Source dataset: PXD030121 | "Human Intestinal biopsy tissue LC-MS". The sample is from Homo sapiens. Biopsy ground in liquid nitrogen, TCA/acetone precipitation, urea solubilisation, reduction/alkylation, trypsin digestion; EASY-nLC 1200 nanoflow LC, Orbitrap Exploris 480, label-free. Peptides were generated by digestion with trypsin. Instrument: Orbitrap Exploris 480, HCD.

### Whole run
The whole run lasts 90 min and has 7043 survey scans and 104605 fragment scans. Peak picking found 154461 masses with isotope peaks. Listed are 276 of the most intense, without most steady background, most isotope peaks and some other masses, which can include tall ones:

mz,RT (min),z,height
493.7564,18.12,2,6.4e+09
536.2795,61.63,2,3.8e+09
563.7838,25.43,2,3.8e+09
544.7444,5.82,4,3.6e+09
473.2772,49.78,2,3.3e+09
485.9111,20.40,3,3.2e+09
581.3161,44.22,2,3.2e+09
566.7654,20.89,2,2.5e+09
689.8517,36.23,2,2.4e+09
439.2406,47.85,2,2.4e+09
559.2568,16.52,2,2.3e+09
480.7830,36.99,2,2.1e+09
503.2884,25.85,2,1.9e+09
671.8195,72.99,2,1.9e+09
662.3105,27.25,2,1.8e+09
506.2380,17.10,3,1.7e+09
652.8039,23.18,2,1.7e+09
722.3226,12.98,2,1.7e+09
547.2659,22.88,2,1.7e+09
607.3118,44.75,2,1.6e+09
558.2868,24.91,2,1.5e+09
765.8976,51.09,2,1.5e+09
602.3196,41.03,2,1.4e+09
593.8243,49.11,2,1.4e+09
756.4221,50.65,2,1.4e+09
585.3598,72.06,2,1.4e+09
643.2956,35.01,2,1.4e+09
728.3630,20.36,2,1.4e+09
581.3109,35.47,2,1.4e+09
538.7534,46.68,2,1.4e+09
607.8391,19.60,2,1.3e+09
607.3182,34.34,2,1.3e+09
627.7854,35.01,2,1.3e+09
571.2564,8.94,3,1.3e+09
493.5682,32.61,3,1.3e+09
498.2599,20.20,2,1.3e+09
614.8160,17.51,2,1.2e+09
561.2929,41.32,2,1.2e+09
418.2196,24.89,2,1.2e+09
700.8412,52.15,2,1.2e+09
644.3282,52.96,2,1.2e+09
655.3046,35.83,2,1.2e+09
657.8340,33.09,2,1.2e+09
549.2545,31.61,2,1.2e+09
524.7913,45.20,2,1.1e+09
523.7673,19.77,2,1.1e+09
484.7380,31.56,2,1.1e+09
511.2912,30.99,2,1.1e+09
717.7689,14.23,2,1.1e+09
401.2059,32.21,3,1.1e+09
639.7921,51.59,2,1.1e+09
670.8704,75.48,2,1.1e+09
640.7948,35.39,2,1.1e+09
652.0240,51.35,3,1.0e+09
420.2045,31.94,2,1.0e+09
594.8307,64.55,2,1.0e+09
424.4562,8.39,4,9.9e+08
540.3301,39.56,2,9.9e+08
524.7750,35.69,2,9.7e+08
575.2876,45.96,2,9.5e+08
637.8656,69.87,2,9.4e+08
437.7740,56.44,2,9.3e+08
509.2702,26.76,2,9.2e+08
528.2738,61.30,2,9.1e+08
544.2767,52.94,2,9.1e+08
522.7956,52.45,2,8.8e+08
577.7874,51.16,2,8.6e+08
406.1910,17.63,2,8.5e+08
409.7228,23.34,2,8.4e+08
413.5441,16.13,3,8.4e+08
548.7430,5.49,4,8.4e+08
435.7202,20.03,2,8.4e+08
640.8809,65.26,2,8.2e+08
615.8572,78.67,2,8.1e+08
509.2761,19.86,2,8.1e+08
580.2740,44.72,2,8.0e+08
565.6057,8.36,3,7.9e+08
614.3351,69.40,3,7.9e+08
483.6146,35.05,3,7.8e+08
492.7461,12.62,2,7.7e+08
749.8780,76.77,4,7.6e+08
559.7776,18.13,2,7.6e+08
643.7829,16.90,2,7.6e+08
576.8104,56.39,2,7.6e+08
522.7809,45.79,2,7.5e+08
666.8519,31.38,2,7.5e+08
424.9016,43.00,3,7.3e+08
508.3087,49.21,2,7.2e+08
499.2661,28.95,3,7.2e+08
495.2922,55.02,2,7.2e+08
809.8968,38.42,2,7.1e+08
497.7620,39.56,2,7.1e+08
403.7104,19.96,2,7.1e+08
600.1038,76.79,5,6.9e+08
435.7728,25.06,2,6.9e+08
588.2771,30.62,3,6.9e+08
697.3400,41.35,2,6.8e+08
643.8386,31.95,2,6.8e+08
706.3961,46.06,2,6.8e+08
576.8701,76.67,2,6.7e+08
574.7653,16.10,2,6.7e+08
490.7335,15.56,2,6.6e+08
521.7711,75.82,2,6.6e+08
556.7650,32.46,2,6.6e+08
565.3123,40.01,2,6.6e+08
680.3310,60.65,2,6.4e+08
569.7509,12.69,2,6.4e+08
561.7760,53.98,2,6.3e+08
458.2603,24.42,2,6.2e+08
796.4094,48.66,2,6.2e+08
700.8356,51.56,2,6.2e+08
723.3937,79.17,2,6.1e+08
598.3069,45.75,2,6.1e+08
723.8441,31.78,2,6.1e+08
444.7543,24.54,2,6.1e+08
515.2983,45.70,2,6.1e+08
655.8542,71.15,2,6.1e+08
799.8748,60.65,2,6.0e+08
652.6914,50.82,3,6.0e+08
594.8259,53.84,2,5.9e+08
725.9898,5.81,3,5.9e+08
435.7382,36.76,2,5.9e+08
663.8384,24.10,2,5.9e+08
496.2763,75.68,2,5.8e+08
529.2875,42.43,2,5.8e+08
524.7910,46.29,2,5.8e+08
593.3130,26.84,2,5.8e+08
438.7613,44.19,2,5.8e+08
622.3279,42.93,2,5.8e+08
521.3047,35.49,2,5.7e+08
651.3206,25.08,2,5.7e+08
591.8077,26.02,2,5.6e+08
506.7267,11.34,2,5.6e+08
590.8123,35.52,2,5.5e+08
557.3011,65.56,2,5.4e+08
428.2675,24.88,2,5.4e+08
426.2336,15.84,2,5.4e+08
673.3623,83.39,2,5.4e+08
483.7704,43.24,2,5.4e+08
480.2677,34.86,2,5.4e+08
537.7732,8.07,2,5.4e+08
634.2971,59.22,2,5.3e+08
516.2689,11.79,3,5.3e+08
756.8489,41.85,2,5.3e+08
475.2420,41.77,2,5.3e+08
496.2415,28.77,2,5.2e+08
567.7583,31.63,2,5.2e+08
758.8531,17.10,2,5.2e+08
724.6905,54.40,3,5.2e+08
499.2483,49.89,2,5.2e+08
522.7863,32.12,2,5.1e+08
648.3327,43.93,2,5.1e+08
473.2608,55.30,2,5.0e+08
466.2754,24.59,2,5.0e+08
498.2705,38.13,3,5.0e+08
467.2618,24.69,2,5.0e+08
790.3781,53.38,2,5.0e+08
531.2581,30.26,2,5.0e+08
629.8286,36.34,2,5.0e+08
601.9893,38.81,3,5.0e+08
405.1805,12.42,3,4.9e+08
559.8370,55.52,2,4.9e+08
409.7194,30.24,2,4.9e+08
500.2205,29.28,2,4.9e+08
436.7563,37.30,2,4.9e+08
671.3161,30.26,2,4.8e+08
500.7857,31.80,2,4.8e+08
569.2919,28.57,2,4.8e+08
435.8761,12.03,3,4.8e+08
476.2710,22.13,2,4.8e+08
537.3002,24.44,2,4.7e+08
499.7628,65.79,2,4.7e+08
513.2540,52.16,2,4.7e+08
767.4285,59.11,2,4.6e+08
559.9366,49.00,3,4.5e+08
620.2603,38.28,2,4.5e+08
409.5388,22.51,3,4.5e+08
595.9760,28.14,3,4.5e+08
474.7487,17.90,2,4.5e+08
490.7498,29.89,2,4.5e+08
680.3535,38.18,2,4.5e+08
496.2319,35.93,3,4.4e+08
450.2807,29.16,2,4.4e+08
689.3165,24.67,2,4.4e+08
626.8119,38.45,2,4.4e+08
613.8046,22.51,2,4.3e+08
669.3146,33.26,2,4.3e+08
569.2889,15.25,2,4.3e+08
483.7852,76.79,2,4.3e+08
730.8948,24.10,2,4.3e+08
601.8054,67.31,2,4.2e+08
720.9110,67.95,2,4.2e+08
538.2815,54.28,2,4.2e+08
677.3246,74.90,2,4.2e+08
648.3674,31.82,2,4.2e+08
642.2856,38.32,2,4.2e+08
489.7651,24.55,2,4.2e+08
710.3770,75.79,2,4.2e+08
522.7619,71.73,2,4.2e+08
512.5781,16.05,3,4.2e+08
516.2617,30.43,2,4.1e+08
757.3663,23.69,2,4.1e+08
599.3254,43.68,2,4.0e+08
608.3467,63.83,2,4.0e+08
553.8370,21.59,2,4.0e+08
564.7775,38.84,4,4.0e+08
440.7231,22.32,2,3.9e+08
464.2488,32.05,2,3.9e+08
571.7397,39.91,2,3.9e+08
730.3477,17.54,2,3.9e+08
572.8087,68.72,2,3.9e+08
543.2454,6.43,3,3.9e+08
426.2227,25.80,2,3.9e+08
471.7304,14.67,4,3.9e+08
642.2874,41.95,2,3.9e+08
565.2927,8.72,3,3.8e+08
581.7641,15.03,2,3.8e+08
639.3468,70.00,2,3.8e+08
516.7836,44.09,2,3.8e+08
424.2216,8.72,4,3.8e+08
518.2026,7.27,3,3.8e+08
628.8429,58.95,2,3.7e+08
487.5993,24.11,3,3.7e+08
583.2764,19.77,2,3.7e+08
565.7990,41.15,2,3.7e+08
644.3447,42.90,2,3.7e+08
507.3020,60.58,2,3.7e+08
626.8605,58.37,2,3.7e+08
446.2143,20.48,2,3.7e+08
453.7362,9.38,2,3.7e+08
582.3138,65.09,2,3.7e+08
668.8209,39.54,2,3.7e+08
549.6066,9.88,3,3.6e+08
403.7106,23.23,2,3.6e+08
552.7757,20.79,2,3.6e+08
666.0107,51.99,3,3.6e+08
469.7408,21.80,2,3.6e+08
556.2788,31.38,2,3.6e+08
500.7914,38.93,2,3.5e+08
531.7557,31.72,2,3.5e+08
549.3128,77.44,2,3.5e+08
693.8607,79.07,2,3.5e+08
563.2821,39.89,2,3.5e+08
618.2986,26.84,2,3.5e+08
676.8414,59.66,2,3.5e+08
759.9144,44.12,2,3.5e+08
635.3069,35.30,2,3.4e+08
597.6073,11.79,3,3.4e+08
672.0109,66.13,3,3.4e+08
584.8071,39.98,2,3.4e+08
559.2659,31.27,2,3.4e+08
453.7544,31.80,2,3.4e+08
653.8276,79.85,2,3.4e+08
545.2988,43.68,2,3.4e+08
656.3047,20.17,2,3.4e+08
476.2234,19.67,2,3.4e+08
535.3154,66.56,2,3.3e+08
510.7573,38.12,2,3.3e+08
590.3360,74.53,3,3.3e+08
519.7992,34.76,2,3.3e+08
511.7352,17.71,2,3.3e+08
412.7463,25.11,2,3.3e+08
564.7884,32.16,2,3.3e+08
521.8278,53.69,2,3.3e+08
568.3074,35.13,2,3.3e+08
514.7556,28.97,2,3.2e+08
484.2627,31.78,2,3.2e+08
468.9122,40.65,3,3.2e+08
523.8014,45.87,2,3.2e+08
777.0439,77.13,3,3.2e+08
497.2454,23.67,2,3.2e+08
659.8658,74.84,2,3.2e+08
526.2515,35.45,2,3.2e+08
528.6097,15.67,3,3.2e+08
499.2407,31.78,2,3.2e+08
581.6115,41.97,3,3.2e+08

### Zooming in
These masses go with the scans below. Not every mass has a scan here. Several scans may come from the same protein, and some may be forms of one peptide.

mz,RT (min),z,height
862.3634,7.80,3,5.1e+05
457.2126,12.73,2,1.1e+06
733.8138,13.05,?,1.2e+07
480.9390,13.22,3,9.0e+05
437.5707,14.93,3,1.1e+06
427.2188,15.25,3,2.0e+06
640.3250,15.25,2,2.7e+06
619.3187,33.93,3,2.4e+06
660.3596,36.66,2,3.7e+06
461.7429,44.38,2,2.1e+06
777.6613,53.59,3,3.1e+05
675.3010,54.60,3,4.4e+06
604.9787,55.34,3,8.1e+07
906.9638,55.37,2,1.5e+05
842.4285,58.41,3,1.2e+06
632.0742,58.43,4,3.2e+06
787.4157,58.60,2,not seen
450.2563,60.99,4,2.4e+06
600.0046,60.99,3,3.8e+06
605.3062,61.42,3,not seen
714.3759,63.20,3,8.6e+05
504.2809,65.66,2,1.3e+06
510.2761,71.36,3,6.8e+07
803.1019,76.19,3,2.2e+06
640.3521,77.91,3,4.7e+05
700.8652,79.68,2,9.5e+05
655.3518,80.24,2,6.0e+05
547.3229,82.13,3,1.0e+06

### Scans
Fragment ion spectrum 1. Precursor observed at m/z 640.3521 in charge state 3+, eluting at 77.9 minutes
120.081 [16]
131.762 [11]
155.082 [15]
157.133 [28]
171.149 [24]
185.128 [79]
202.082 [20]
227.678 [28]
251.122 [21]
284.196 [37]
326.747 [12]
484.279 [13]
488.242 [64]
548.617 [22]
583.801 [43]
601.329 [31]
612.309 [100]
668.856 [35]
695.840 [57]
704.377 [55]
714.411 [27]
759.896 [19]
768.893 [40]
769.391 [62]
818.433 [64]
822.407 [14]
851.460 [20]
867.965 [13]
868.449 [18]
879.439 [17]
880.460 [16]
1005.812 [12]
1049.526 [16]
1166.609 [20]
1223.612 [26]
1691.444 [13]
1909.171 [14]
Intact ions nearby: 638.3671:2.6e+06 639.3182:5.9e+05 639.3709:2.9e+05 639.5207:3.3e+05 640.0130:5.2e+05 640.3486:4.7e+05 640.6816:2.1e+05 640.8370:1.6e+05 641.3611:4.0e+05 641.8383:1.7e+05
Fragment ions: 488.242 is y4 | 601.329 is y5 +L | 714.411 is y6 +L | 851.460 is y7 +H | 1166.609 is y10 +PMS | 583.801 is y10^2 | 1223.612 is y11 +G | 612.309 is y11^2 | 668.856 is y12^2 +L | 704.377 is y13^2 +A | 768.893 is y14^2 +E | 818.433 is y15^2 +V | 867.965 is y16^2 +V | 185.128 is b2 +LA | 284.196 is b3 +V | 759.896 is y14-H2O^2 | 157.133 is a2 | 155.082 is int. GP | 769.391 is y14^2+i
Sequences that fit:
1) LAVVEALGPMSHLLPSER (confidence 0.99)

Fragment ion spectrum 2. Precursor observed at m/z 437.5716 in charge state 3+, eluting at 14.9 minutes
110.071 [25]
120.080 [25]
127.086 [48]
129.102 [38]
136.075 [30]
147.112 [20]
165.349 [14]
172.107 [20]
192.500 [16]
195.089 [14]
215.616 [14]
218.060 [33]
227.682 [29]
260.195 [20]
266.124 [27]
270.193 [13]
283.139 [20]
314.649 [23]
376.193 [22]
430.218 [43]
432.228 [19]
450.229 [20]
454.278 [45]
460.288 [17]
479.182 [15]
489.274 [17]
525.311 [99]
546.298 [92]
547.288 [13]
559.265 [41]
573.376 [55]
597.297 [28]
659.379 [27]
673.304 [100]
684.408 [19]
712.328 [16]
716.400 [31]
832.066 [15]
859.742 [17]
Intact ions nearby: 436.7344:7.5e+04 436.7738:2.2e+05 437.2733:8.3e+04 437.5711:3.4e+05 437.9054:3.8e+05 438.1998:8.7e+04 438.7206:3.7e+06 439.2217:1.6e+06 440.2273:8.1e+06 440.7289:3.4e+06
Fragment ions: 147.112 is y1 +K | 260.195 is y2 +L | 454.278 is y4 +GH | 525.311 is y5 +A | 270.193 is b2 +RL | 430.218 is b3 +C[Carbamidomethyl] | 215.616 is b3^2 | 559.265 is b4 +E | 673.304 is b5 +N | 129.102 is y1-H2O | 127.086 is b2-NH3^2 | 266.124 is int. AGH | 110.071 is imm H
Sequences that fit:
1) RLC[Carbamidomethyl]ENIAGHLK (confidence 0.99)

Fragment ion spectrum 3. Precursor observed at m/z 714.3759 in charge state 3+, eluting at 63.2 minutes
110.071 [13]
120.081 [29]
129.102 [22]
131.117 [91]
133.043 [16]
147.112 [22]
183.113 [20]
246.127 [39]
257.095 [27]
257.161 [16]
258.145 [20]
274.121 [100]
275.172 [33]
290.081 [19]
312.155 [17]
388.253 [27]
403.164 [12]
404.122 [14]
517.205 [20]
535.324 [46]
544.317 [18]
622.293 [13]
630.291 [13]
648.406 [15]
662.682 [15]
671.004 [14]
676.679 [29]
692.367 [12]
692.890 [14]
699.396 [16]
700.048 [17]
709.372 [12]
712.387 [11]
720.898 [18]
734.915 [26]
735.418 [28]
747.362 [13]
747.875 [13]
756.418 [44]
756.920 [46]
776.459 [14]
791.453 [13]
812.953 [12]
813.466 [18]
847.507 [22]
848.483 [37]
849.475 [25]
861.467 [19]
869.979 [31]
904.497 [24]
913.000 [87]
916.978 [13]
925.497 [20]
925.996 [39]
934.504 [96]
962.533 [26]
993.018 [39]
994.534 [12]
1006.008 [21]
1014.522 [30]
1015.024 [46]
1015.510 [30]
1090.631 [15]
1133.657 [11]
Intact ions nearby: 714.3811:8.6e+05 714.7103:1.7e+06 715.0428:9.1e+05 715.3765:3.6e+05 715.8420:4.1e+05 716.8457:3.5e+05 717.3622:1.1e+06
Fragment ions: 147.112 is y1 +K | 275.172 is y2 +Q | 388.253 is y3 +I | 535.324 is y4 +F | 648.406 is y5 +I | 776.459 is y6 +Q | 847.507 is y7 +A | 962.533 is y8 +D | 720.898 is y12^2 | 756.418 is y13^2 +A | 812.953 is y14^2 +I | 869.979 is y15^2 +N | 934.504 is y16^2 +E | 1014.522 is y17^2 +C[Carbamidomethyl] | 676.679 is y17^3 | 274.121 is b2 +LC[Carbamidomethyl] | 403.164 is b3 +E | 517.205 is b4 +N | 630.291 is b5 +I | 747.362 is b13^2 | 129.102 is y1-H2O | 257.161 is y2-H2O | 258.145 is y2-NH3 | 712.387 is y12-NH3^2 | 861.467 is y15-NH3^2 | 925.497 is y16-H2O^2 | 925.996 is y16-NH3^2 | 1006.008 is y17-NH3^2 | 246.127 is a2 | 290.081 is int. C[Carbamidomethyl]E | 404.122 is int. C[Carbamidomethyl]EN | 110.071 is imm H | 120.081 is imm F | 133.043 is imm C(cam) | 756.920 is y13^2+i | 1015.024 is y17^2+i
Sequences that fit:
1) LC[Carbamidomethyl]ENIAGHLK[Carbamyl]DAQIFIQK (confidence 0.20)
2) LC[Carbamidomethyl]ENIAGHLK[Carbamyl]DAQLFIQK (confidence 0.05)
3) other (confidence 0.75)
The sequence fits with Ile and with Leu.

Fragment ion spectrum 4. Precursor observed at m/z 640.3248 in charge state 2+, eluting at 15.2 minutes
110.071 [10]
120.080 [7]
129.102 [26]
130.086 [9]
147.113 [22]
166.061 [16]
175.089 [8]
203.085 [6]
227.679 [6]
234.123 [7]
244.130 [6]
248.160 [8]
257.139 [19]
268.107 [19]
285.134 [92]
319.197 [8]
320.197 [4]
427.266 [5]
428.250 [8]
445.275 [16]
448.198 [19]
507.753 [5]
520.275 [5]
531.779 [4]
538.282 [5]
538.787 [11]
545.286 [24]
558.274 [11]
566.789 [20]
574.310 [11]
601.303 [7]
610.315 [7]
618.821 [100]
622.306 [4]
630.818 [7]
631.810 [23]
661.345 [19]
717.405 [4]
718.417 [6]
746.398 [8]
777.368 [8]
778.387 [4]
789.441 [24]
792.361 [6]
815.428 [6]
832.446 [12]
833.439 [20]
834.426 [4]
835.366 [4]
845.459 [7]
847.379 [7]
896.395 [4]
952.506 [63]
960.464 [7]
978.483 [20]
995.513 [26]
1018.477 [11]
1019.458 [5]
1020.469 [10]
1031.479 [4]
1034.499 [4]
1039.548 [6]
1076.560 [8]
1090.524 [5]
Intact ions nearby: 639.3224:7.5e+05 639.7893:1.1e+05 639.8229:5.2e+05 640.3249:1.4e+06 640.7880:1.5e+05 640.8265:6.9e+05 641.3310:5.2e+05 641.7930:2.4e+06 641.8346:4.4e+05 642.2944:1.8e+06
Fragment ions: 147.113 is y1 +K | 445.275 is y4 +QGI | 661.345 is y6 +TD | 832.446 is y7 +K[Carbamyl] | 995.513 is y8 +Y | 566.789 is y9^2 +H | 285.134 is b2 +FH | 448.198 is b3 +Y | 835.366 is b6 +K[Carbamyl]TD | 129.102 is y1-H2O | 130.086 is y1-NH3 | 427.266 is y4-H2O | 428.250 is y4-NH3 | 815.428 is y7-NH3 | 978.483 is y8-NH3 | 558.274 is b9-H2O^2 | 257.139 is a2 | 631.810 is prec-NH3^2 | 110.071 is imm H | 120.080 is imm F
Sequences that fit:
1) FHYK[Carbamyl]TDQGIK (confidence 0.90)

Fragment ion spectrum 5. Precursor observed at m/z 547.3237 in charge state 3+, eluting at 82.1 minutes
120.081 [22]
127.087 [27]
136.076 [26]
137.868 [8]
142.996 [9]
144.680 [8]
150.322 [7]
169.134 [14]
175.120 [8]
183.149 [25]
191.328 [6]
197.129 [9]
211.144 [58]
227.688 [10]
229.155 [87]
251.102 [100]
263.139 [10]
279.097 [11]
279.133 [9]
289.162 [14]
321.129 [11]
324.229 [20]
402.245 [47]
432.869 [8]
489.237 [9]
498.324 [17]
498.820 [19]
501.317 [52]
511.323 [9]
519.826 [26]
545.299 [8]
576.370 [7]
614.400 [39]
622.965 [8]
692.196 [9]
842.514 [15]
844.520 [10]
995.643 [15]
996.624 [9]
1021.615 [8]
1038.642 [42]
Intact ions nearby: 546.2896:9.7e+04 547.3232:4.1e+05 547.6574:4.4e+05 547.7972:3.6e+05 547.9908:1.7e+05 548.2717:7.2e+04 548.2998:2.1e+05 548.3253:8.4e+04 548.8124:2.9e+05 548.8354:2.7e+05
Fragment ions: 175.120 is y1 +R | 289.162 is y2 +N | 402.245 is y3 +L | 501.317 is y4 +V | 614.400 is y5 +L | 842.514 is y7 +GK[Carbamyl] | 1038.642 is y9 +PV | 519.826 is y9^2 | 576.370 is y10^2 +I | 279.097 is b2 +DY | 489.237 is b4 +PL | 1021.615 is y9-NH3 | 251.102 is a2 | 169.134 is int. PV-CO | 183.149 is int. PL-CO | 197.129 is int. PV | 211.144 is int. PL | 324.229 is int. PLI | 136.076 is imm Y
Sequences that fit:
1) DYPLIPVGK[Carbamyl]LVLNR (confidence 0.90)

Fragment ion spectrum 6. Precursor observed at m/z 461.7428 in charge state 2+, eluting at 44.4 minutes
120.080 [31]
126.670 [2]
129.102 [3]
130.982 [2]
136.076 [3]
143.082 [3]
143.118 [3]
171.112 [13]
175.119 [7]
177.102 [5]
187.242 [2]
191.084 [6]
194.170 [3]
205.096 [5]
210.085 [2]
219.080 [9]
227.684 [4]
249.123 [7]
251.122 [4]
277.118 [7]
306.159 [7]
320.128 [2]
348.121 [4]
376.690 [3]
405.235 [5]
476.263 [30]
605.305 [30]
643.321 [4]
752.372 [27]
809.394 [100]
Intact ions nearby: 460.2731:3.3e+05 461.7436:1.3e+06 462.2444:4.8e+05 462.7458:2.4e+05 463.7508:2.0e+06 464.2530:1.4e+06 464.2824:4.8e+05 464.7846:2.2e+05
Fragment ions: 175.119 is y1 +R | 306.159 is y2 +M | 476.263 is y4 +AV | 605.305 is y5 +E | 752.372 is y6 +F | 376.690 is y6^2 | 809.394 is y7 +G | 171.112 is b2 +IG | 143.118 is a2 | 177.102 is int. GF-CO | 205.096 is int. GF | 249.123 is int. FE-CO | 277.118 is int. FE | 120.080 is imm F
Sequences that fit:
1) IGFEAVMR (confidence 0.99)

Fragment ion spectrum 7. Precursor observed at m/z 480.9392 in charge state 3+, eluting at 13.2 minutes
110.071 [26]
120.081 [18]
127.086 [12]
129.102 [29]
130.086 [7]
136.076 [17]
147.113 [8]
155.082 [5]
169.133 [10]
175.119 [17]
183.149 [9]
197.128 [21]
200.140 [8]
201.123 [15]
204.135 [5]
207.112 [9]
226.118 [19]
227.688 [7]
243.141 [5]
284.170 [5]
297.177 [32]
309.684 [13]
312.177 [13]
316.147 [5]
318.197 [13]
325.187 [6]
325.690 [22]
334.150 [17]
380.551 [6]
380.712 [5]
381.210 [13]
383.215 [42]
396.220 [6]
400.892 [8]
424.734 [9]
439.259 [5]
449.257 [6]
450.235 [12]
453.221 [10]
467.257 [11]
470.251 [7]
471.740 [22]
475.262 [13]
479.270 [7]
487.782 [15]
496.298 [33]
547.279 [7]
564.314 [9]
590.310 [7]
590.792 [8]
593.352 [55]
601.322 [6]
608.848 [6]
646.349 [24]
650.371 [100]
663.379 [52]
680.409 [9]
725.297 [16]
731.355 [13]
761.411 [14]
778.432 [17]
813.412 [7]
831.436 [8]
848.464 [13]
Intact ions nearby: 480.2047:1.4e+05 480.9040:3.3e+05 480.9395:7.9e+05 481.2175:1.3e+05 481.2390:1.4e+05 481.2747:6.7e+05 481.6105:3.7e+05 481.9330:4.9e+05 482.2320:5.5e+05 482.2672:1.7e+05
Fragment ions: 175.119 is y1 +R | 312.177 is y2 +H | 383.215 is y3 +A | 496.298 is y4 +L | 593.352 is y5 +P | 297.177 is y5^2 | 650.371 is y6 +G | 325.690 is y6^2 | 778.432 is y7 +Q | 439.259 is y8^2 +V | 487.782 is y9^2 +P | 608.848 is y11^2 +NK | 467.257 is b4 | 564.314 is b5 +P | 663.379 is b6 +V | 396.220 is b7^2 +Q | 848.464 is b8 +G | 424.734 is b8^2 | 479.270 is y4-NH3 | 761.411 is y7-NH3 | 381.210 is y7-NH3^2 | 207.112 is b2-H2O | 450.235 is b4-NH3 | 547.279 is b5-NH3 | 646.349 is b6-NH3 | 831.436 is b8-NH3 | 197.128 is a2 | 475.262 is prec-NH3^3 | 127.086 is int. GP-CO | 155.082 is int. GP | 325.187 is int. PVQ | 110.071 is imm H
Sequences that fit:
1) [Glu->pyro-Glu]-ELNKPVQGPLAHR (confidence 0.75)
2) other (confidence 0.25)

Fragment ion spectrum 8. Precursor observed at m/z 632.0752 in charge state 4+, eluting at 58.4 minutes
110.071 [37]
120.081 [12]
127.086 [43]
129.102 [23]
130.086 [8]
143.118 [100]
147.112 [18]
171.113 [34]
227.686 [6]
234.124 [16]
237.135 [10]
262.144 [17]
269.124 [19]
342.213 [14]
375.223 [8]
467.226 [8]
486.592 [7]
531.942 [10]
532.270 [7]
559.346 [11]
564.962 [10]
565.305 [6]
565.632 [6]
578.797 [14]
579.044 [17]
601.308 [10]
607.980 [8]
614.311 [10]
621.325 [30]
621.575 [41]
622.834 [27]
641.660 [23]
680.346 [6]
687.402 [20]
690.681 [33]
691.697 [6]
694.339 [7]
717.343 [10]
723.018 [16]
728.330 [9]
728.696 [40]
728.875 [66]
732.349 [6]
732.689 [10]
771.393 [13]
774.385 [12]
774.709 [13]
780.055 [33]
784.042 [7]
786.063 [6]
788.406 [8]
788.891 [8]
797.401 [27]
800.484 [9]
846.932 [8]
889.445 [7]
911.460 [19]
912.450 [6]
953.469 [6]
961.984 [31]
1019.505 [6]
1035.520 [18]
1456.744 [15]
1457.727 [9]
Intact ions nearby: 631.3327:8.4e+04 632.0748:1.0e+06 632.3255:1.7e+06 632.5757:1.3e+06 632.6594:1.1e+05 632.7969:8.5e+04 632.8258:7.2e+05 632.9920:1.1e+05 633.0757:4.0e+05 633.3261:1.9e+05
Fragment ions: 147.112 is y1 +K | 262.144 is y2 +D | 375.223 is y3 +L | 559.346 is y5 +AL | 687.402 is y6 +Q | 800.484 is y7 +I | 622.834 is y11^2 | 680.346 is y12^2 +D | 1456.744 is y13 +P | 728.875 is y13^2 | 797.401 is y14^2 +H | 531.942 is y14^3 | 846.932 is y15^2 +V | 564.962 is y15^3 | 911.460 is y16^2 +E | 607.980 is y16^3 | 961.984 is y17^2 +T | 641.660 is y17^3 | 1035.520 is y18^2 +F | 690.681 is y18^3 | 728.696 is y19^3 +N | 171.113 is b2 +AV | 342.213 is b3 +K[Carbamyl] | 129.102 is y1-H2O | 130.086 is y1-NH3 | 788.406 is y14-H2O^2 | 788.891 is y14-NH3^2 | 953.469 is y17-NH3^2 | 143.118 is a2 | 237.135 is int. VH | 467.226 is int. TEVH | 110.071 is imm H | 120.081 is imm F
Sequences that fit:
1) AVK[Carbamyl]NFTEVHPDYGSHIQALLDK (confidence 0.90)

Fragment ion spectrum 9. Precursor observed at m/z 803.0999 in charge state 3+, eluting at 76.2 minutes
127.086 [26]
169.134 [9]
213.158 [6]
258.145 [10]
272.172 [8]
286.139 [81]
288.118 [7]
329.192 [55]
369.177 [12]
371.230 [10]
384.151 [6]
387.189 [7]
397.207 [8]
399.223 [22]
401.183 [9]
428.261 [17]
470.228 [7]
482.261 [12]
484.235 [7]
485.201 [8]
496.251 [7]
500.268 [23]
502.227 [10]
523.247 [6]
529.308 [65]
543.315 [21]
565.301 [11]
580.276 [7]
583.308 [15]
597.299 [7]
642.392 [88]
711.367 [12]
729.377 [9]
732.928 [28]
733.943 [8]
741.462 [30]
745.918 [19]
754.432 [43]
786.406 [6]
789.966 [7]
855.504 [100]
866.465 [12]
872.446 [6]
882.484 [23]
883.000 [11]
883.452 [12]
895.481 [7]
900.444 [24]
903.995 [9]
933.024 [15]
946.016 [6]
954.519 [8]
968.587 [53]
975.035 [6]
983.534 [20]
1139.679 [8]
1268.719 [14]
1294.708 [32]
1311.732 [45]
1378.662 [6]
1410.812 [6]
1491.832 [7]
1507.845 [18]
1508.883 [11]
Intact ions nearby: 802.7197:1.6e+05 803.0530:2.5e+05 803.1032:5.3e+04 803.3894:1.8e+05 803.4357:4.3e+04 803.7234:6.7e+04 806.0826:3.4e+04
Fragment ions: 272.172 is y2 +PR | 329.192 is y3 +G | 428.261 is y4 +V | 529.308 is y5 +T | 642.392 is y6 +I | 741.462 is y7 +V | 371.230 is y7^2 | 855.504 is y8 +N | 968.587 is y9 +L | 1139.679 is y10 +K[Carbamyl] | 1311.732 is y12 +GD | 1410.812 is y13 +V | 1507.845 is y14 +P | 754.432 is y14^2 | 903.995 is y18^2 | 954.519 is y19^2 +T | 286.139 is b3 +ADV | 399.223 is b4 +L | 500.268 is b5 +T | 729.377 is b8 +TGA | 786.406 is b9 +G | 900.444 is b10 +N | 883.452 is b18^2 | 1294.708 is y12-NH3 | 745.918 is y14-NH3^2 | 895.481 is y18-NH3^2 | 482.261 is b5-H2O | 583.308 is b6-H2O | 711.367 is b8-H2O | 258.145 is a3 | 872.446 is a10 | 213.158 is int. VL | 369.177 is int. PVGD
Sequences that fit:
1) ADVLTTGAGNPVGDK[Carbamyl]LNVITVGPR (confidence 0.90)

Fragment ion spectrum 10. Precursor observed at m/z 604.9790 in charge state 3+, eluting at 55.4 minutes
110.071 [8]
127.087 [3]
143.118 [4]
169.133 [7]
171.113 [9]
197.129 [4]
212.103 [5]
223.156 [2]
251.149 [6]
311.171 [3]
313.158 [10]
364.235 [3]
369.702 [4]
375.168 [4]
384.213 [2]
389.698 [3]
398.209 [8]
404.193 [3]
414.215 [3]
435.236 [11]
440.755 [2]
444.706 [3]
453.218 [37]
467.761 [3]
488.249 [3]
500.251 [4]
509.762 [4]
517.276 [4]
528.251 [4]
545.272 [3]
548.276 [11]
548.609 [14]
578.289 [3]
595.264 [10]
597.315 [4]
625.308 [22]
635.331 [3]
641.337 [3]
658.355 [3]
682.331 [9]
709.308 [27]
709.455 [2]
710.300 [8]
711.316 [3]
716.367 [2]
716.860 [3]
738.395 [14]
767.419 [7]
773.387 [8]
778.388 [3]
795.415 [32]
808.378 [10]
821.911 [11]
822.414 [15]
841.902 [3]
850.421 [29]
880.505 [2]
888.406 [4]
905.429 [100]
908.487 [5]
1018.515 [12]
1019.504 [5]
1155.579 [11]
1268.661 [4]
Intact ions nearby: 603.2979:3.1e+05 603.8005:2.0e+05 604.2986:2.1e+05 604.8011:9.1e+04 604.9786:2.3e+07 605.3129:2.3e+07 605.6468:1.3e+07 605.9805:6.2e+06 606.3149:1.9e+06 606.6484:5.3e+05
Fragment ions: 435.236 is y3 +PYR | 595.264 is y4 +C[Carbamidomethyl] | 709.308 is y5 +N | 808.378 is y6 +V | 905.429 is y7 +P | 453.218 is y7^2 | 1018.515 is y8 +I | 509.762 is y8^2 | 1155.579 is y9 +H | 578.289 is y9^2 | 1268.661 is y10 +L | 716.367 is y11^2 +Y | 773.387 is y12^2 +N | 821.911 is y13^2 +P | 548.276 is y13^3 | 850.421 is y14^2 +G | 171.113 is b2 +LG | 545.272 is b5 +PNY | 658.355 is b6 +L | 795.415 is b7 +H | 398.209 is b7^2 | 888.406 is y7-NH3 | 444.706 is y7-NH3^2 | 841.902 is y14-NH3^2 | 528.251 is b5-NH3 | 778.388 is b7-NH3 | 389.698 is b7-NH3^2 | 143.118 is a2 | 517.276 is a5 | 767.419 is a7 | 169.133 is int. PV-CO | 197.129 is int. PV | 212.103 is int. PN | 223.156 is int. LH-CO | 251.149 is int. LH | 311.171 is int. PVN | 364.235 is int. LHI | 375.168 is int. PNY | 414.215 is int. YLH | 488.249 is int. PNYL | 625.308 is int. PNYLH | 738.395 is int. PNYLHI | 110.071 is imm H | 548.609 is y13^3+i | 822.414 is y13^2+i
Sequences that fit:
1) LGPNYLHIPVNC[Carbamidomethyl]PYR (confidence 0.99)

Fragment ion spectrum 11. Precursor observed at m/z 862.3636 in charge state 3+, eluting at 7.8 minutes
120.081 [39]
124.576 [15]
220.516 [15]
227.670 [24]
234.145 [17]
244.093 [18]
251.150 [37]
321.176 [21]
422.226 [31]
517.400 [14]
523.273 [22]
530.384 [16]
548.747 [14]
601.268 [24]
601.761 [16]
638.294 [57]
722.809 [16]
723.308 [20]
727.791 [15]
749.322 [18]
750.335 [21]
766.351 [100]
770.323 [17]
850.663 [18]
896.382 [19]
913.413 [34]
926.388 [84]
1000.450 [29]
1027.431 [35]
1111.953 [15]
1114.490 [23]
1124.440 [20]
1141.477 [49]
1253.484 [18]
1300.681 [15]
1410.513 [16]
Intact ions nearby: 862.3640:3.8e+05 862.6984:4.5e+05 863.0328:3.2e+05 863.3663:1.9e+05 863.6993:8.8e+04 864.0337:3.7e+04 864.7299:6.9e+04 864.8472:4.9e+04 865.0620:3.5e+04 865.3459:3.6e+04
Fragment ions: 234.145 is y2 +SK | 321.176 is y3 +S | 422.226 is y4 +T | 523.273 is y5 +T | 926.388 is y8 +C[Carbamidomethyl]QD | 1027.431 is y9 +T | 1141.477 is y10 +N | 1124.440 is y20^2 | 251.150 is b2 +LH | 638.294 is b6 | 766.351 is b7 +Q | 913.413 is b8 +F | 1000.450 is b9 +S | 1114.490 is b10 +N | 601.268 is b11^2 +S | 722.809 is b13^2 +NE | 1253.484 is y11-NH3 | 727.791 is y13-NH3^2 | 749.322 is b7-NH3 | 896.382 is b8-NH3 | 548.747 is b10-H2O^2 | 244.093 is int. NE | 120.081 is imm F | 723.308 is b13^2+i
Sequences that fit:
1) LHSGNEQFSNSNENTC[Carbamidomethyl]QDTTSSK (confidence 0.99)

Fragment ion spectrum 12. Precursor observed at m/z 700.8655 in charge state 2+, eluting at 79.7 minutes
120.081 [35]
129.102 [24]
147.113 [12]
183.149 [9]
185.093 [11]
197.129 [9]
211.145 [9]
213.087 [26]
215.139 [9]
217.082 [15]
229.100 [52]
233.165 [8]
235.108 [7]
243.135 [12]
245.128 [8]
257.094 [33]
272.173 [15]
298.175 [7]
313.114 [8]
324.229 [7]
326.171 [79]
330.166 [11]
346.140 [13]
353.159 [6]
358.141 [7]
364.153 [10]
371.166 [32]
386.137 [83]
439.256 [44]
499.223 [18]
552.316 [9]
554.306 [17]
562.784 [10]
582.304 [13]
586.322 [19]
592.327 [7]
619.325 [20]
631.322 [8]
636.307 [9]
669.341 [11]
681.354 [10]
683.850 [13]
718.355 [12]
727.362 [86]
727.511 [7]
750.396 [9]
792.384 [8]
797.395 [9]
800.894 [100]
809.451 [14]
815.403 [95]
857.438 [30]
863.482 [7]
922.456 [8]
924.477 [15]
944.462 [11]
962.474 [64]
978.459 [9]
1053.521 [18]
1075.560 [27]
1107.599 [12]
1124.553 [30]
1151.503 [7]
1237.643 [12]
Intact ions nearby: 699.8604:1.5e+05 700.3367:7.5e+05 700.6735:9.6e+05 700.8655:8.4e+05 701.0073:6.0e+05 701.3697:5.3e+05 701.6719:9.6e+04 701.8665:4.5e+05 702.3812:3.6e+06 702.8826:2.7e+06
Fragment ions: 371.166 is y3 +HSQ | 631.322 is y5 +FI | 718.355 is y6 +S | 815.403 is y7 +P | 962.474 is y8 +F | 1075.560 is y9 +L | 213.087 is b2 +DP | 326.171 is b3 +I | 439.256 is b4 +L | 586.322 is b5 +F | 217.082 is y2-NH3 | 353.159 is y3-H2O | 797.395 is y7-H2O | 944.462 is y8-H2O | 185.093 is a2 | 298.175 is a3 | 324.229 is int. PIL | 582.304 is int. PSFIH | 669.341 is int. PSFIHS | 120.081 is imm F
Sequences that fit:
1) DPILFPSFIHSQ (confidence 0.99)

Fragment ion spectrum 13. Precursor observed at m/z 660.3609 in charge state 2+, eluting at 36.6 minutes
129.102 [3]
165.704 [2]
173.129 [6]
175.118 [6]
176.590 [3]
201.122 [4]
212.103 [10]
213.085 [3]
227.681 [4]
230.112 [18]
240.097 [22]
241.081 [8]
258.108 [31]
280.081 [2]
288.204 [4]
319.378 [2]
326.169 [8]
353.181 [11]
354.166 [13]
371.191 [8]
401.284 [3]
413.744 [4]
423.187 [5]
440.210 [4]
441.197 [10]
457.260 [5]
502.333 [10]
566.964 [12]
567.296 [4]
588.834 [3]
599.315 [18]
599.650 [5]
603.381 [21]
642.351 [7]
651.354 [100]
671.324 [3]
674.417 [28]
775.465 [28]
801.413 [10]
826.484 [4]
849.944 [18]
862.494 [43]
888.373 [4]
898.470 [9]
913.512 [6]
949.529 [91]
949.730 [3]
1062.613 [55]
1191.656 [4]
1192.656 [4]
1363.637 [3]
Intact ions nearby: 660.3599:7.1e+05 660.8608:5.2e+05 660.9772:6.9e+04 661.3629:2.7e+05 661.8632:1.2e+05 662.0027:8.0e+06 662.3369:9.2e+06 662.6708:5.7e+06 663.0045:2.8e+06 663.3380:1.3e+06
Fragment ions: 175.118 is y1 +R | 288.204 is y2 +L | 401.284 is y3 +I | 502.333 is y4 +T | 603.381 is y5 +T | 674.417 is y6 +A | 775.465 is y7 +T | 862.494 is y8 +S | 949.529 is y9 +S | 1062.613 is y10 +I | 1191.656 is y11 +E | 258.108 is b2 +QE | 371.191 is b3 +I | 240.097 is b2-H2O | 241.081 is b2-NH3 | 353.181 is b3-H2O | 354.166 is b3-NH3 | 440.210 is b4-H2O | 441.197 is b4-NH3 | 230.112 is a2 | 651.354 is prec-H2O^2 | 173.129 is int. IS-CO | 201.122 is int. IS | 1192.656 is y11+i
Sequences that fit:
1) QEISSTATTILR (confidence 0.99)

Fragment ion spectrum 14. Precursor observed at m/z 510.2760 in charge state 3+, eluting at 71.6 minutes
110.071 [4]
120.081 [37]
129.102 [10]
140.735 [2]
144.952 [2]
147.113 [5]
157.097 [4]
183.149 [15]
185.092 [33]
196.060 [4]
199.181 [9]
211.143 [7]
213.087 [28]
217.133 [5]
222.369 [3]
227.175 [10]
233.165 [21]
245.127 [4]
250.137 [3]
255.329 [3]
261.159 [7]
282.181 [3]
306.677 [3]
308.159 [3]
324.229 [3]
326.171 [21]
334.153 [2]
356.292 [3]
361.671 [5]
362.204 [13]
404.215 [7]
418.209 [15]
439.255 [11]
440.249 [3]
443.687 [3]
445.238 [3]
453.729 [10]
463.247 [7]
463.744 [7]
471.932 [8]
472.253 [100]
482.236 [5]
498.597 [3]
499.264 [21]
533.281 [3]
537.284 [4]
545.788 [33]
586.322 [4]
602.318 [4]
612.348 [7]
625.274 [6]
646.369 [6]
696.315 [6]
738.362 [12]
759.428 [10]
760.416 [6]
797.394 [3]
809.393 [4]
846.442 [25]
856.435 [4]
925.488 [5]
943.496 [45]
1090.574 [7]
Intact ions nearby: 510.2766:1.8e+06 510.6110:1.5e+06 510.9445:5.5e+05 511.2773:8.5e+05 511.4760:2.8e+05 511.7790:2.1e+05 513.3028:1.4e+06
Against scan 12, the neutral mass is about 128.09 Da heavier. The peaks in common include scan 12's b2, b3, b4 and b5. Moved by the same mass: scan 12's y3 to 499.264 (y4 here), y5 to 759.428 (y6 here), y6 to 846.442 (y7 here), y7 to 943.496 (y8 here), y8 to 1090.574 (y9 here).
Fragment ions: 147.113 is y1 +K | 362.204 is y3 +SQ | 499.264 is y4 +H | 250.137 is y4^2 | 612.348 is y5 +I | 306.677 is y5^2 | 759.428 is y6 +F | 846.442 is y7 +S | 943.496 is y8 +P | 472.253 is y8^2 | 1090.574 is y9 +F | 545.788 is y9^2 | 471.932 is y12^3 +PIL | 213.087 is b2 +DP | 326.171 is b3 +I | 439.255 is b4 +L | 586.322 is b5 +F | 129.102 is y1-H2O | 482.236 is y4-NH3 | 925.488 is y8-H2O | 463.247 is y8-H2O^2 | 463.744 is y8-NH3^2 | 537.284 is y9-NH3^2 | 308.159 is b3-H2O | 185.092 is a2 | 183.149 is int. PI-CO | 199.181 is int. IL-CO | 211.143 is int. PI | 217.133 is int. FP-CO | 227.175 is int. IL | 233.165 is int. LF-CO | 245.127 is int. FP | 261.159 is int. LF | 324.229 is int. PIL | 110.071 is imm H | 120.081 is imm F
Sequences that fit:
1) DPILFPSFIHSQK (confidence 0.99)

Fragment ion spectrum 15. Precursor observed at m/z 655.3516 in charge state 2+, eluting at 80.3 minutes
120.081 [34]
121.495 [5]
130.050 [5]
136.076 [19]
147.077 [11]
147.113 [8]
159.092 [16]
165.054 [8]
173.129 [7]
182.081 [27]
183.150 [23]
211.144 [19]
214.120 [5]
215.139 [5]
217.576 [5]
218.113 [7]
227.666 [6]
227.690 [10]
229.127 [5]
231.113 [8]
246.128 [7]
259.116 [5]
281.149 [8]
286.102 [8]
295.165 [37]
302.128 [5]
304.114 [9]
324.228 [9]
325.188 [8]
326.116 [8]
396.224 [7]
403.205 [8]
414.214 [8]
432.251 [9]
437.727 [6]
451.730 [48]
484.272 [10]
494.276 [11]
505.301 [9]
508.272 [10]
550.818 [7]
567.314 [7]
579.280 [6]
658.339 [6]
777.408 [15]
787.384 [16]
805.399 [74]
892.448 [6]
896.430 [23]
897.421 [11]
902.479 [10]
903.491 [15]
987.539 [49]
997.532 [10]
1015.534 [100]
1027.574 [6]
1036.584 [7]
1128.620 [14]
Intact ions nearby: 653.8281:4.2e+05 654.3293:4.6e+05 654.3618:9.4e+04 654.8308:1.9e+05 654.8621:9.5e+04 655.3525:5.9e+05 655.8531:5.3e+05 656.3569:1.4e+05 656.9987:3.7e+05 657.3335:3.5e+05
Fragment ions: 182.081 is y1 +Y | 295.165 is y2 +L | 505.301 is y4 +PI | 414.214 is b3 +EQR | 805.399 is b6 +PFF | 403.205 is b6^2 | 451.730 is b7^2 +P | 1015.534 is b8 +I | 508.272 is b8^2 | 1128.620 is b9 +L | 787.384 is b6-H2O | 997.532 is b8-H2O | 777.408 is a6 | 987.539 is a8 | 183.150 is int. PI-CO | 211.144 is int. PI | 324.228 is int. PIL | 120.081 is imm F | 136.076 is imm Y
Sequences that fit:
1) EQRPFFPILY (confidence 0.99)

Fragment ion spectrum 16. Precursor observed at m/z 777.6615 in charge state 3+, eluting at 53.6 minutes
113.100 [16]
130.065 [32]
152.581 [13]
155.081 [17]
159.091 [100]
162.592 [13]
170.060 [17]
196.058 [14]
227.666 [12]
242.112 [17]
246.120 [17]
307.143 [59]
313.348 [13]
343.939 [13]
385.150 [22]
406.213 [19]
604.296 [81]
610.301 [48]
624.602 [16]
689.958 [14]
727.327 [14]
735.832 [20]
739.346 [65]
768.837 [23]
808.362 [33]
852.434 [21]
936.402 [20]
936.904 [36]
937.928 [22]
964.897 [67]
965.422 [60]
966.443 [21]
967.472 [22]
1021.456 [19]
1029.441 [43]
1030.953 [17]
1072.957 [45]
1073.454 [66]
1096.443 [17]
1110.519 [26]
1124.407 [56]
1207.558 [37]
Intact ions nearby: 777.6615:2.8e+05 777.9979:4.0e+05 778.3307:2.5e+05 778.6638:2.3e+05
Fragment ions: -
Sequences that fit: not identified

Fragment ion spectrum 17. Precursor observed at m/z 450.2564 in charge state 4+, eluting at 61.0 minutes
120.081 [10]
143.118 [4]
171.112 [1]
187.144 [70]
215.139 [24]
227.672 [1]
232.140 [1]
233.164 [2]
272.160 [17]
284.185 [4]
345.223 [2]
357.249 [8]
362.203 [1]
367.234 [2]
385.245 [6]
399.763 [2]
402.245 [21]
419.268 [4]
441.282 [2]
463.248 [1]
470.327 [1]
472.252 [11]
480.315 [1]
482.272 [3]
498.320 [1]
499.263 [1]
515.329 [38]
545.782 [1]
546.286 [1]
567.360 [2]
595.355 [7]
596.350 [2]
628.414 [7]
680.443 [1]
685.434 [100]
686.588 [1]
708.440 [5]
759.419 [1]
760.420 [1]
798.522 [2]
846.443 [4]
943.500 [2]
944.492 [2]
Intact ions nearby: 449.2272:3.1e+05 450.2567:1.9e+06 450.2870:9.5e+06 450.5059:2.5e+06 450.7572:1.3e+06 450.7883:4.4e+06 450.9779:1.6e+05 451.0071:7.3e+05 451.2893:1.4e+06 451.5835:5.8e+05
Relative to scan 14, the neutral mass is about 269.19 Da heavier. Shared peaks include scan 14's y3, y4, y6, y7, y8, y8^2 and y9^2. Shifted by that mass: that scan's b2 to 482.272 (b4 here), b3 to 595.355 (b5 here), b4 to 708.440 (b6 here).
Fragment ions: 362.203 is y3 +SQK | 499.263 is y4 +H | 759.419 is y6 +FI | 846.443 is y7 +S | 943.500 is y8 +P | 472.252 is y8^2 | 545.782 is y9^2 +F | 482.272 is b4 | 595.355 is b5 +I | 708.440 is b6 +L | 463.248 is y8-H2O^2 | 567.360 is a5 | 680.443 is a6 | 120.081 is imm F | 546.286 is y9^2+i
Sequences that fit:
1) IRDPILFPSFIHSQK (confidence 0.90)

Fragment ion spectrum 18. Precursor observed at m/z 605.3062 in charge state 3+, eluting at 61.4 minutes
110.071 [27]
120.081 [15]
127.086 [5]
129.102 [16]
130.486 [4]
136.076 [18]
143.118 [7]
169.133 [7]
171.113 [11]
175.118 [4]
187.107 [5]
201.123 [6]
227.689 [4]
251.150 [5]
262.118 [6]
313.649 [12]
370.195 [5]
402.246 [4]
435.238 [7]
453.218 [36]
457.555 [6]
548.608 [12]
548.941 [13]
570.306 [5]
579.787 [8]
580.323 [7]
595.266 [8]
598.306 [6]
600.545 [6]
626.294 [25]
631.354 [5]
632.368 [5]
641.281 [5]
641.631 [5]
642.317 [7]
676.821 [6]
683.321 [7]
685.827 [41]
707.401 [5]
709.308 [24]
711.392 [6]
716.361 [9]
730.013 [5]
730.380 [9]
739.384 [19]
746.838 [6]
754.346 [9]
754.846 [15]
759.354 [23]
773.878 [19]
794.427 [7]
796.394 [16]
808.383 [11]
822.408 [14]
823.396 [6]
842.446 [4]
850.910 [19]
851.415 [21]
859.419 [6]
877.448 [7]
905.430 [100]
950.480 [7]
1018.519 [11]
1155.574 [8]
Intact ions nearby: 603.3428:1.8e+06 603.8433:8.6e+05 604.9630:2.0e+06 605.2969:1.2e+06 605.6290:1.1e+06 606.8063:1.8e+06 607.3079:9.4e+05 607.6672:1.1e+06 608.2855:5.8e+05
Relative to scan 10, the neutral mass is about 0.98 Da heavier. Shared peaks include that scan's y4, y5, y6, y7, y7^2, y8, y9 and y11^2. Shifted by that mass, divided by the ion's charge: scan 10's b7 to 796.394, y12^2 to 773.878, y13^2 to 822.408, y13^3 to 548.608, y14^2 to 850.910.
Fragment ions: 175.118 is y1 +R | 435.238 is y3 +PY | 595.266 is y4 +C[Carbamidomethyl] | 709.308 is y5 +N | 808.383 is y6 +V | 905.430 is y7 +P | 453.218 is y7^2 | 1018.519 is y8 +I | 1155.574 is y9 +H | 716.361 is y11^2 +YL | 773.878 is y12^2 +N[Deamidated] | 822.408 is y13^2 +P | 548.608 is y13^3 | 850.910 is y14^2 +G | 171.113 is b2 +LG | 796.394 is b7 | 642.317 is b6-NH3 | 143.118 is a2 | 251.150 is int. LH | 626.294 is int. PN[Deamidated]YLH | 110.071 is imm H | 136.076 is imm Y | 548.941 is y13^3+i | 851.415 is y14^2+i
Sequences that fit:
1) LGPN[Deamidated]YLHIPVNC[Carbamidomethyl]PYR (confidence 0.98)

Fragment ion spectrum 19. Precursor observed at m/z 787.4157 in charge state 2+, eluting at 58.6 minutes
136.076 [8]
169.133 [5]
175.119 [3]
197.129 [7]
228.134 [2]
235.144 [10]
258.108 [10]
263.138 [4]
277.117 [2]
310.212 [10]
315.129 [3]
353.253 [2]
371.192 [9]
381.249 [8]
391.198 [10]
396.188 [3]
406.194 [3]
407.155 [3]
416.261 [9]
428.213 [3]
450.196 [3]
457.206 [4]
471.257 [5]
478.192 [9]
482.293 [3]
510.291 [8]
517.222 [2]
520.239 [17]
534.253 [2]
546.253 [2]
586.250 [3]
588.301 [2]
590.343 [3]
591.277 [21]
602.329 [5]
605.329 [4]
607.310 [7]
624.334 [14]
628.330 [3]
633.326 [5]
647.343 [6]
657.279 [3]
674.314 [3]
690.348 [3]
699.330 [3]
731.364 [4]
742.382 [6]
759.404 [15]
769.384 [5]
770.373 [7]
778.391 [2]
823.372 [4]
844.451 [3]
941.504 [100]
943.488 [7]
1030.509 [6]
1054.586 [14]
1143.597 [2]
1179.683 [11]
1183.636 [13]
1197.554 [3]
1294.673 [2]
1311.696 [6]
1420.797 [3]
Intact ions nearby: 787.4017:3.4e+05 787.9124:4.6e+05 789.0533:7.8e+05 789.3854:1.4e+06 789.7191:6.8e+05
Fragment ions: 175.119 is y1 +R | 416.261 is y4 +GAL | 602.329 is y6 +AD | 731.364 is y7 +E | 844.451 is y8 +L | 941.504 is y9 +P | 471.257 is y9^2 | 1054.586 is y10 +L | 1183.636 is y11 +E | 1311.696 is y12 +Q | 263.138 is b2 +YV | 391.198 is b3 +Q | 520.239 is b4 +E | 633.326 is b5 +L | 1294.673 is y12-NH3 | 647.343 is y12-H2O^2 | 235.144 is a2 | 605.329 is a5 | 228.134 is int. VQ | 258.108 is int. QE | 315.129 is int. ADGA | 371.192 is int. QEL | 136.076 is imm Y
Sequences that fit:
1) YVQELPLEADGALR (confidence 0.99)

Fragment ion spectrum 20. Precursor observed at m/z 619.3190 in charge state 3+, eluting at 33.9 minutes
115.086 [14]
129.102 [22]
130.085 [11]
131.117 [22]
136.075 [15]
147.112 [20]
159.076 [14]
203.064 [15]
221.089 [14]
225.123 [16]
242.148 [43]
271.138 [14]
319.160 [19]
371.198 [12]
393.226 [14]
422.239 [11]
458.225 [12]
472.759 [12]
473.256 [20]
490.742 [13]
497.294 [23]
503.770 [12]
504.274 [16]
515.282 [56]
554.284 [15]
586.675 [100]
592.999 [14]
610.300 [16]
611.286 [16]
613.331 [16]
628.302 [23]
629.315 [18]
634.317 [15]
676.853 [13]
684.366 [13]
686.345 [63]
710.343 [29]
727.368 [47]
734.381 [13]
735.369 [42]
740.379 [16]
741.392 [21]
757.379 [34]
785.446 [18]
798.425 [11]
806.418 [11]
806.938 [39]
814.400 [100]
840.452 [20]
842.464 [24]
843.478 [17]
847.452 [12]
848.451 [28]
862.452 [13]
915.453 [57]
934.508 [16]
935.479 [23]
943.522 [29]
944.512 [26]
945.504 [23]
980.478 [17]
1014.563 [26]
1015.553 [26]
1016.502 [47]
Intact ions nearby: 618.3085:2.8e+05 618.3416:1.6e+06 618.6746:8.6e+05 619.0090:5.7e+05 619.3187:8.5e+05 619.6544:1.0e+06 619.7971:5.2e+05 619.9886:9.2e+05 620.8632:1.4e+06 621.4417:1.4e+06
Fragment ions: 147.112 is y1 +K | 319.160 is y3 +GD | 515.282 is y5 +PV | 629.315 is y6 +N | 686.345 is y7 +G | 757.379 is y8 +A | 814.400 is y9 +G | 915.453 is y10 +T | 458.225 is y10^2 | 1016.502 is y11 +T | 271.138 is b3 +AAQ | 628.302 is b6 +K[Carbamyl]AD | 727.368 is b7 +V | 840.452 is b8 +L | 129.102 is y1-H2O | 130.085 is y1-NH3 | 610.300 is b6-H2O | 710.343 is b7-NH3 | 115.086 is a2 | 159.076 is int. TG
Sequences that fit:
1) AAQK[Carbamyl]ADVLTTGAGNPVGDK (confidence 0.90)

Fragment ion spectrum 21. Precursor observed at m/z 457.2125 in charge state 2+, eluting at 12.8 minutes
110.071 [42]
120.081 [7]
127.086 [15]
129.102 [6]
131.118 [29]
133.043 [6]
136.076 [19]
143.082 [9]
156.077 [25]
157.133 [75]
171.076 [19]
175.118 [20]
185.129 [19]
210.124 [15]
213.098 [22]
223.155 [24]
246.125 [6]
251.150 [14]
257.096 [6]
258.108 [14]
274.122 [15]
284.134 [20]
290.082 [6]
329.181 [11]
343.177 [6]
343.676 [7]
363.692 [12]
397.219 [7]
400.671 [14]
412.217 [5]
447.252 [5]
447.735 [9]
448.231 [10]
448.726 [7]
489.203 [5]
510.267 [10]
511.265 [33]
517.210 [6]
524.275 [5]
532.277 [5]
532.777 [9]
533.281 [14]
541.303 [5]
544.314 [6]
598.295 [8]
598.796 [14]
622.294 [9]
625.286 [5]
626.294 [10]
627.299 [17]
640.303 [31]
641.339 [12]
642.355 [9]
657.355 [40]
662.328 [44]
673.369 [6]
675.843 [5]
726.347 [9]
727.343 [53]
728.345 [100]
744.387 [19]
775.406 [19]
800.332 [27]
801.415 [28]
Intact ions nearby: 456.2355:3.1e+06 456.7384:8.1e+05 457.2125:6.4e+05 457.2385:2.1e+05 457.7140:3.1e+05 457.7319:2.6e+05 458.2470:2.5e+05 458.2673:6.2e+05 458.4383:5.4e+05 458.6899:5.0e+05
Fragment ions: 156.077 is y1 +H | 213.098 is y2 +G | 284.134 is y3 +A | 397.219 is y4 +I | 511.265 is y5 +N | 640.303 is y6 +E | 800.332 is y7 +C[Carbamidomethyl] | 400.671 is y7^2 | 274.122 is b2 +LC[Carbamidomethyl] | 517.210 is b4 +EN | 622.294 is y6-H2O | 246.125 is a2 | 110.071 is imm H | 133.043 is imm C(cam)
Sequences that fit:
1) LC[Carbamidomethyl]ENIAGH (confidence 0.99)

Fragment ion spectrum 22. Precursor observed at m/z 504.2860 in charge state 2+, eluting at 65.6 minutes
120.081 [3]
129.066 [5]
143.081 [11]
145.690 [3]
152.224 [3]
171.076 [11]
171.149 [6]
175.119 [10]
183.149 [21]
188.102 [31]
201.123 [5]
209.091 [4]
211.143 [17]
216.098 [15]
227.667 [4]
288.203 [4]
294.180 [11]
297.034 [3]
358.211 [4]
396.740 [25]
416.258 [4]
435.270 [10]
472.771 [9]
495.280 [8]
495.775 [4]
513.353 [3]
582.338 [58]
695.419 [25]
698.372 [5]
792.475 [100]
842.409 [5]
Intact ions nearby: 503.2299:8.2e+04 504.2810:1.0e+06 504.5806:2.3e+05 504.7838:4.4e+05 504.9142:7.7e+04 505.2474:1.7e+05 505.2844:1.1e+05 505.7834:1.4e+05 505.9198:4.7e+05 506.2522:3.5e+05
Fragment ions: 175.119 is y1 +R | 288.203 is y2 +I | 435.270 is y3 +F | 582.338 is y4 +F | 695.419 is y5 +I | 792.475 is y6 +P | 396.740 is y6^2 | 216.098 is b2 +NT | 188.102 is a2 | 495.280 is prec-H2O^2 | 495.775 is prec-NH3^2 | 183.149 is int. PI-CO | 211.143 is int. PI | 358.211 is int. PIF | 120.081 is imm F
Sequences that fit:
1) NTPIFFIR (confidence 0.99)

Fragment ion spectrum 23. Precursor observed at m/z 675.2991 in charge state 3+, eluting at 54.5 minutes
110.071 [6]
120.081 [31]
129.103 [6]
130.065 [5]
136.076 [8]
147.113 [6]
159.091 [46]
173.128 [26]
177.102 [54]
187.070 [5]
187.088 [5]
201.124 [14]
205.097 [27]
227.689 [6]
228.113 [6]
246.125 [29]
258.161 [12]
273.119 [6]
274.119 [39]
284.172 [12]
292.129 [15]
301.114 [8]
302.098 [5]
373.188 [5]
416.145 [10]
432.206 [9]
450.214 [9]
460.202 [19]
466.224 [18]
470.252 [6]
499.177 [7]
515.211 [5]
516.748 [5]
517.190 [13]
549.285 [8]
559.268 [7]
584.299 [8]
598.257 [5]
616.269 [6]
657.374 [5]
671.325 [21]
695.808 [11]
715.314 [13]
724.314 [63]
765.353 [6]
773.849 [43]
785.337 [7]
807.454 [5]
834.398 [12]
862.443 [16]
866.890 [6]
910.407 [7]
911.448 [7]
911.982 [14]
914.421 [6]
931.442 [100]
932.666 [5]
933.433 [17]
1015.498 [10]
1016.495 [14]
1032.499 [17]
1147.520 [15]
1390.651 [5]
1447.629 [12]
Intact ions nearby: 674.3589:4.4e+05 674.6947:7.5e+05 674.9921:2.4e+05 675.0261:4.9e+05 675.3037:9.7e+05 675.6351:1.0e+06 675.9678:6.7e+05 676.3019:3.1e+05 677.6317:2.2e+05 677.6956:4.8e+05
Fragment ions: 147.113 is y1 +K | 284.172 is y2 +H | 470.252 is y3 +W | 584.299 is y4 +N | 671.325 is y5 +S | 834.398 is y6 +Y | 931.442 is y7 +P | 466.224 is y7^2 | 1032.499 is y8 +T | 516.748 is y8^2 | 1147.520 is y9 +D | 695.808 is y12^2 +GGE | 1447.629 is y13 +G | 724.314 is y13^2 | 773.849 is y14^2 +V | 866.890 is y15^2 +W | 910.407 is y16^2 +S | 205.097 is b2 +GF | 292.129 is b3 +S | 129.103 is y1-H2O | 914.421 is y7-NH3 | 715.314 is y13-H2O^2 | 187.088 is b2-H2O | 274.119 is b3-H2O | 460.202 is b4-H2O | 559.268 is b5-H2O | 177.102 is a2 | 187.070 is int. GE | 301.114 is int. GGGE | 302.098 is int. GED | 373.188 is int. SWV | 785.337 is int. PYSNWH | 110.071 is imm H | 120.081 is imm F | 136.076 is imm Y | 159.091 is imm W
Sequences that fit:
1) GFSWVGGGEDTPYSNWHK (confidence 0.99)

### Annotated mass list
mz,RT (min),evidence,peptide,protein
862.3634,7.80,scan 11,LHSGNEQFSNSNENTC[Carbamidomethyl]QDTTSSK,ADGRE3
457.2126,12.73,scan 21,LC[Carbamidomethyl]ENIAGH,CAT
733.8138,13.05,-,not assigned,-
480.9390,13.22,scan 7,[Glu->pyro-Glu]-ELNKPVQGPLAHR (uncertain),"VWA5A, if the peptide is right"
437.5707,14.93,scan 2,RLC[Carbamidomethyl]ENIAGHLK,CAT
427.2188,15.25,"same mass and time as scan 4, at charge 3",FHYK[Carbamyl]TDQGIK,CAT
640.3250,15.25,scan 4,FHYK[Carbamyl]TDQGIK,CAT
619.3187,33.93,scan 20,AAQK[Carbamyl]ADVLTTGAGNPVGDK,CAT
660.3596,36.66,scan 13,QEISSTATTILR,ADGRE3
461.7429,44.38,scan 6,IGFEAVMR,SEC24A (or a close relative)
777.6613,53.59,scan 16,not assigned,-
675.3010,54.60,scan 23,GFSWVGGGEDTPYSNWHK,CD93
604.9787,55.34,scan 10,LGPNYLHIPVNC[Carbamidomethyl]PYR,CAT
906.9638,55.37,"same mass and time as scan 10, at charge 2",LGPNYLHIPVNC[Carbamidomethyl]PYR,CAT
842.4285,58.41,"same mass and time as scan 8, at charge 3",AVK[Carbamyl]NFTEVHPDYGSHIQALLDK,CAT
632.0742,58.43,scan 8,AVK[Carbamyl]NFTEVHPDYGSHIQALLDK,CAT
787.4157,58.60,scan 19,YVQELPLEADGALR,VWA5A
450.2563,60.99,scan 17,IRDPILFPSFIHSQK,CAT
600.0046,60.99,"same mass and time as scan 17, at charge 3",IRDPILFPSFIHSQK,CAT
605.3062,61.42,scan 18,LGPN[Deamidated]YLHIPVNC[Carbamidomethyl]PYR,CAT
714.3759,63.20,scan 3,LC[Carbamidomethyl]ENIAGHLK[Carbamyl]DAQIFIQK (only a guess),"CAT, if the peptide is right"
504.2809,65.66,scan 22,NTPIFFIR,CAT
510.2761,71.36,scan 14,DPILFPSFIHSQK,CAT
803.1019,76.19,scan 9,ADVLTTGAGNPVGDK[Carbamyl]LNVITVGPR,CAT
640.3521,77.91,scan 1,LAVVEALGPMSHLLPSER,MROH1
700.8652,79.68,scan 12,DPILFPSFIHSQ,CAT
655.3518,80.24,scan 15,EQRPFFPILY,SEC24A
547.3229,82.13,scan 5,DYPLIPVGK[Carbamyl]LVLNR,CAT

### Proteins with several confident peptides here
- Scans 2, 4, 5, 8, 9, 10, 12, 14, 17, 18, 20, 21 and 22: 12 peptides of Catalase (CAT, P04040). These scans cover residues 20-47, 149-169, 234-243, 307-320, 366-380, 458-468 and 478-499 of its 527 residues. Scan 3 may belong here too.
- Scans 6 and 15: 2 peptides of Protein transport protein Sec24A (SEC24A, O95486). These scans cover residues 743-750 and 1044-1053 of its 1093 residues. 1 of the peptides could also come from a close relative.
- Scans 11 and 13: 2 peptides of Adhesion G protein-coupled receptor E3 (ADGRE3, Q9BY15). These scans cover residues 102-124 and 155-166 of its 652 residues.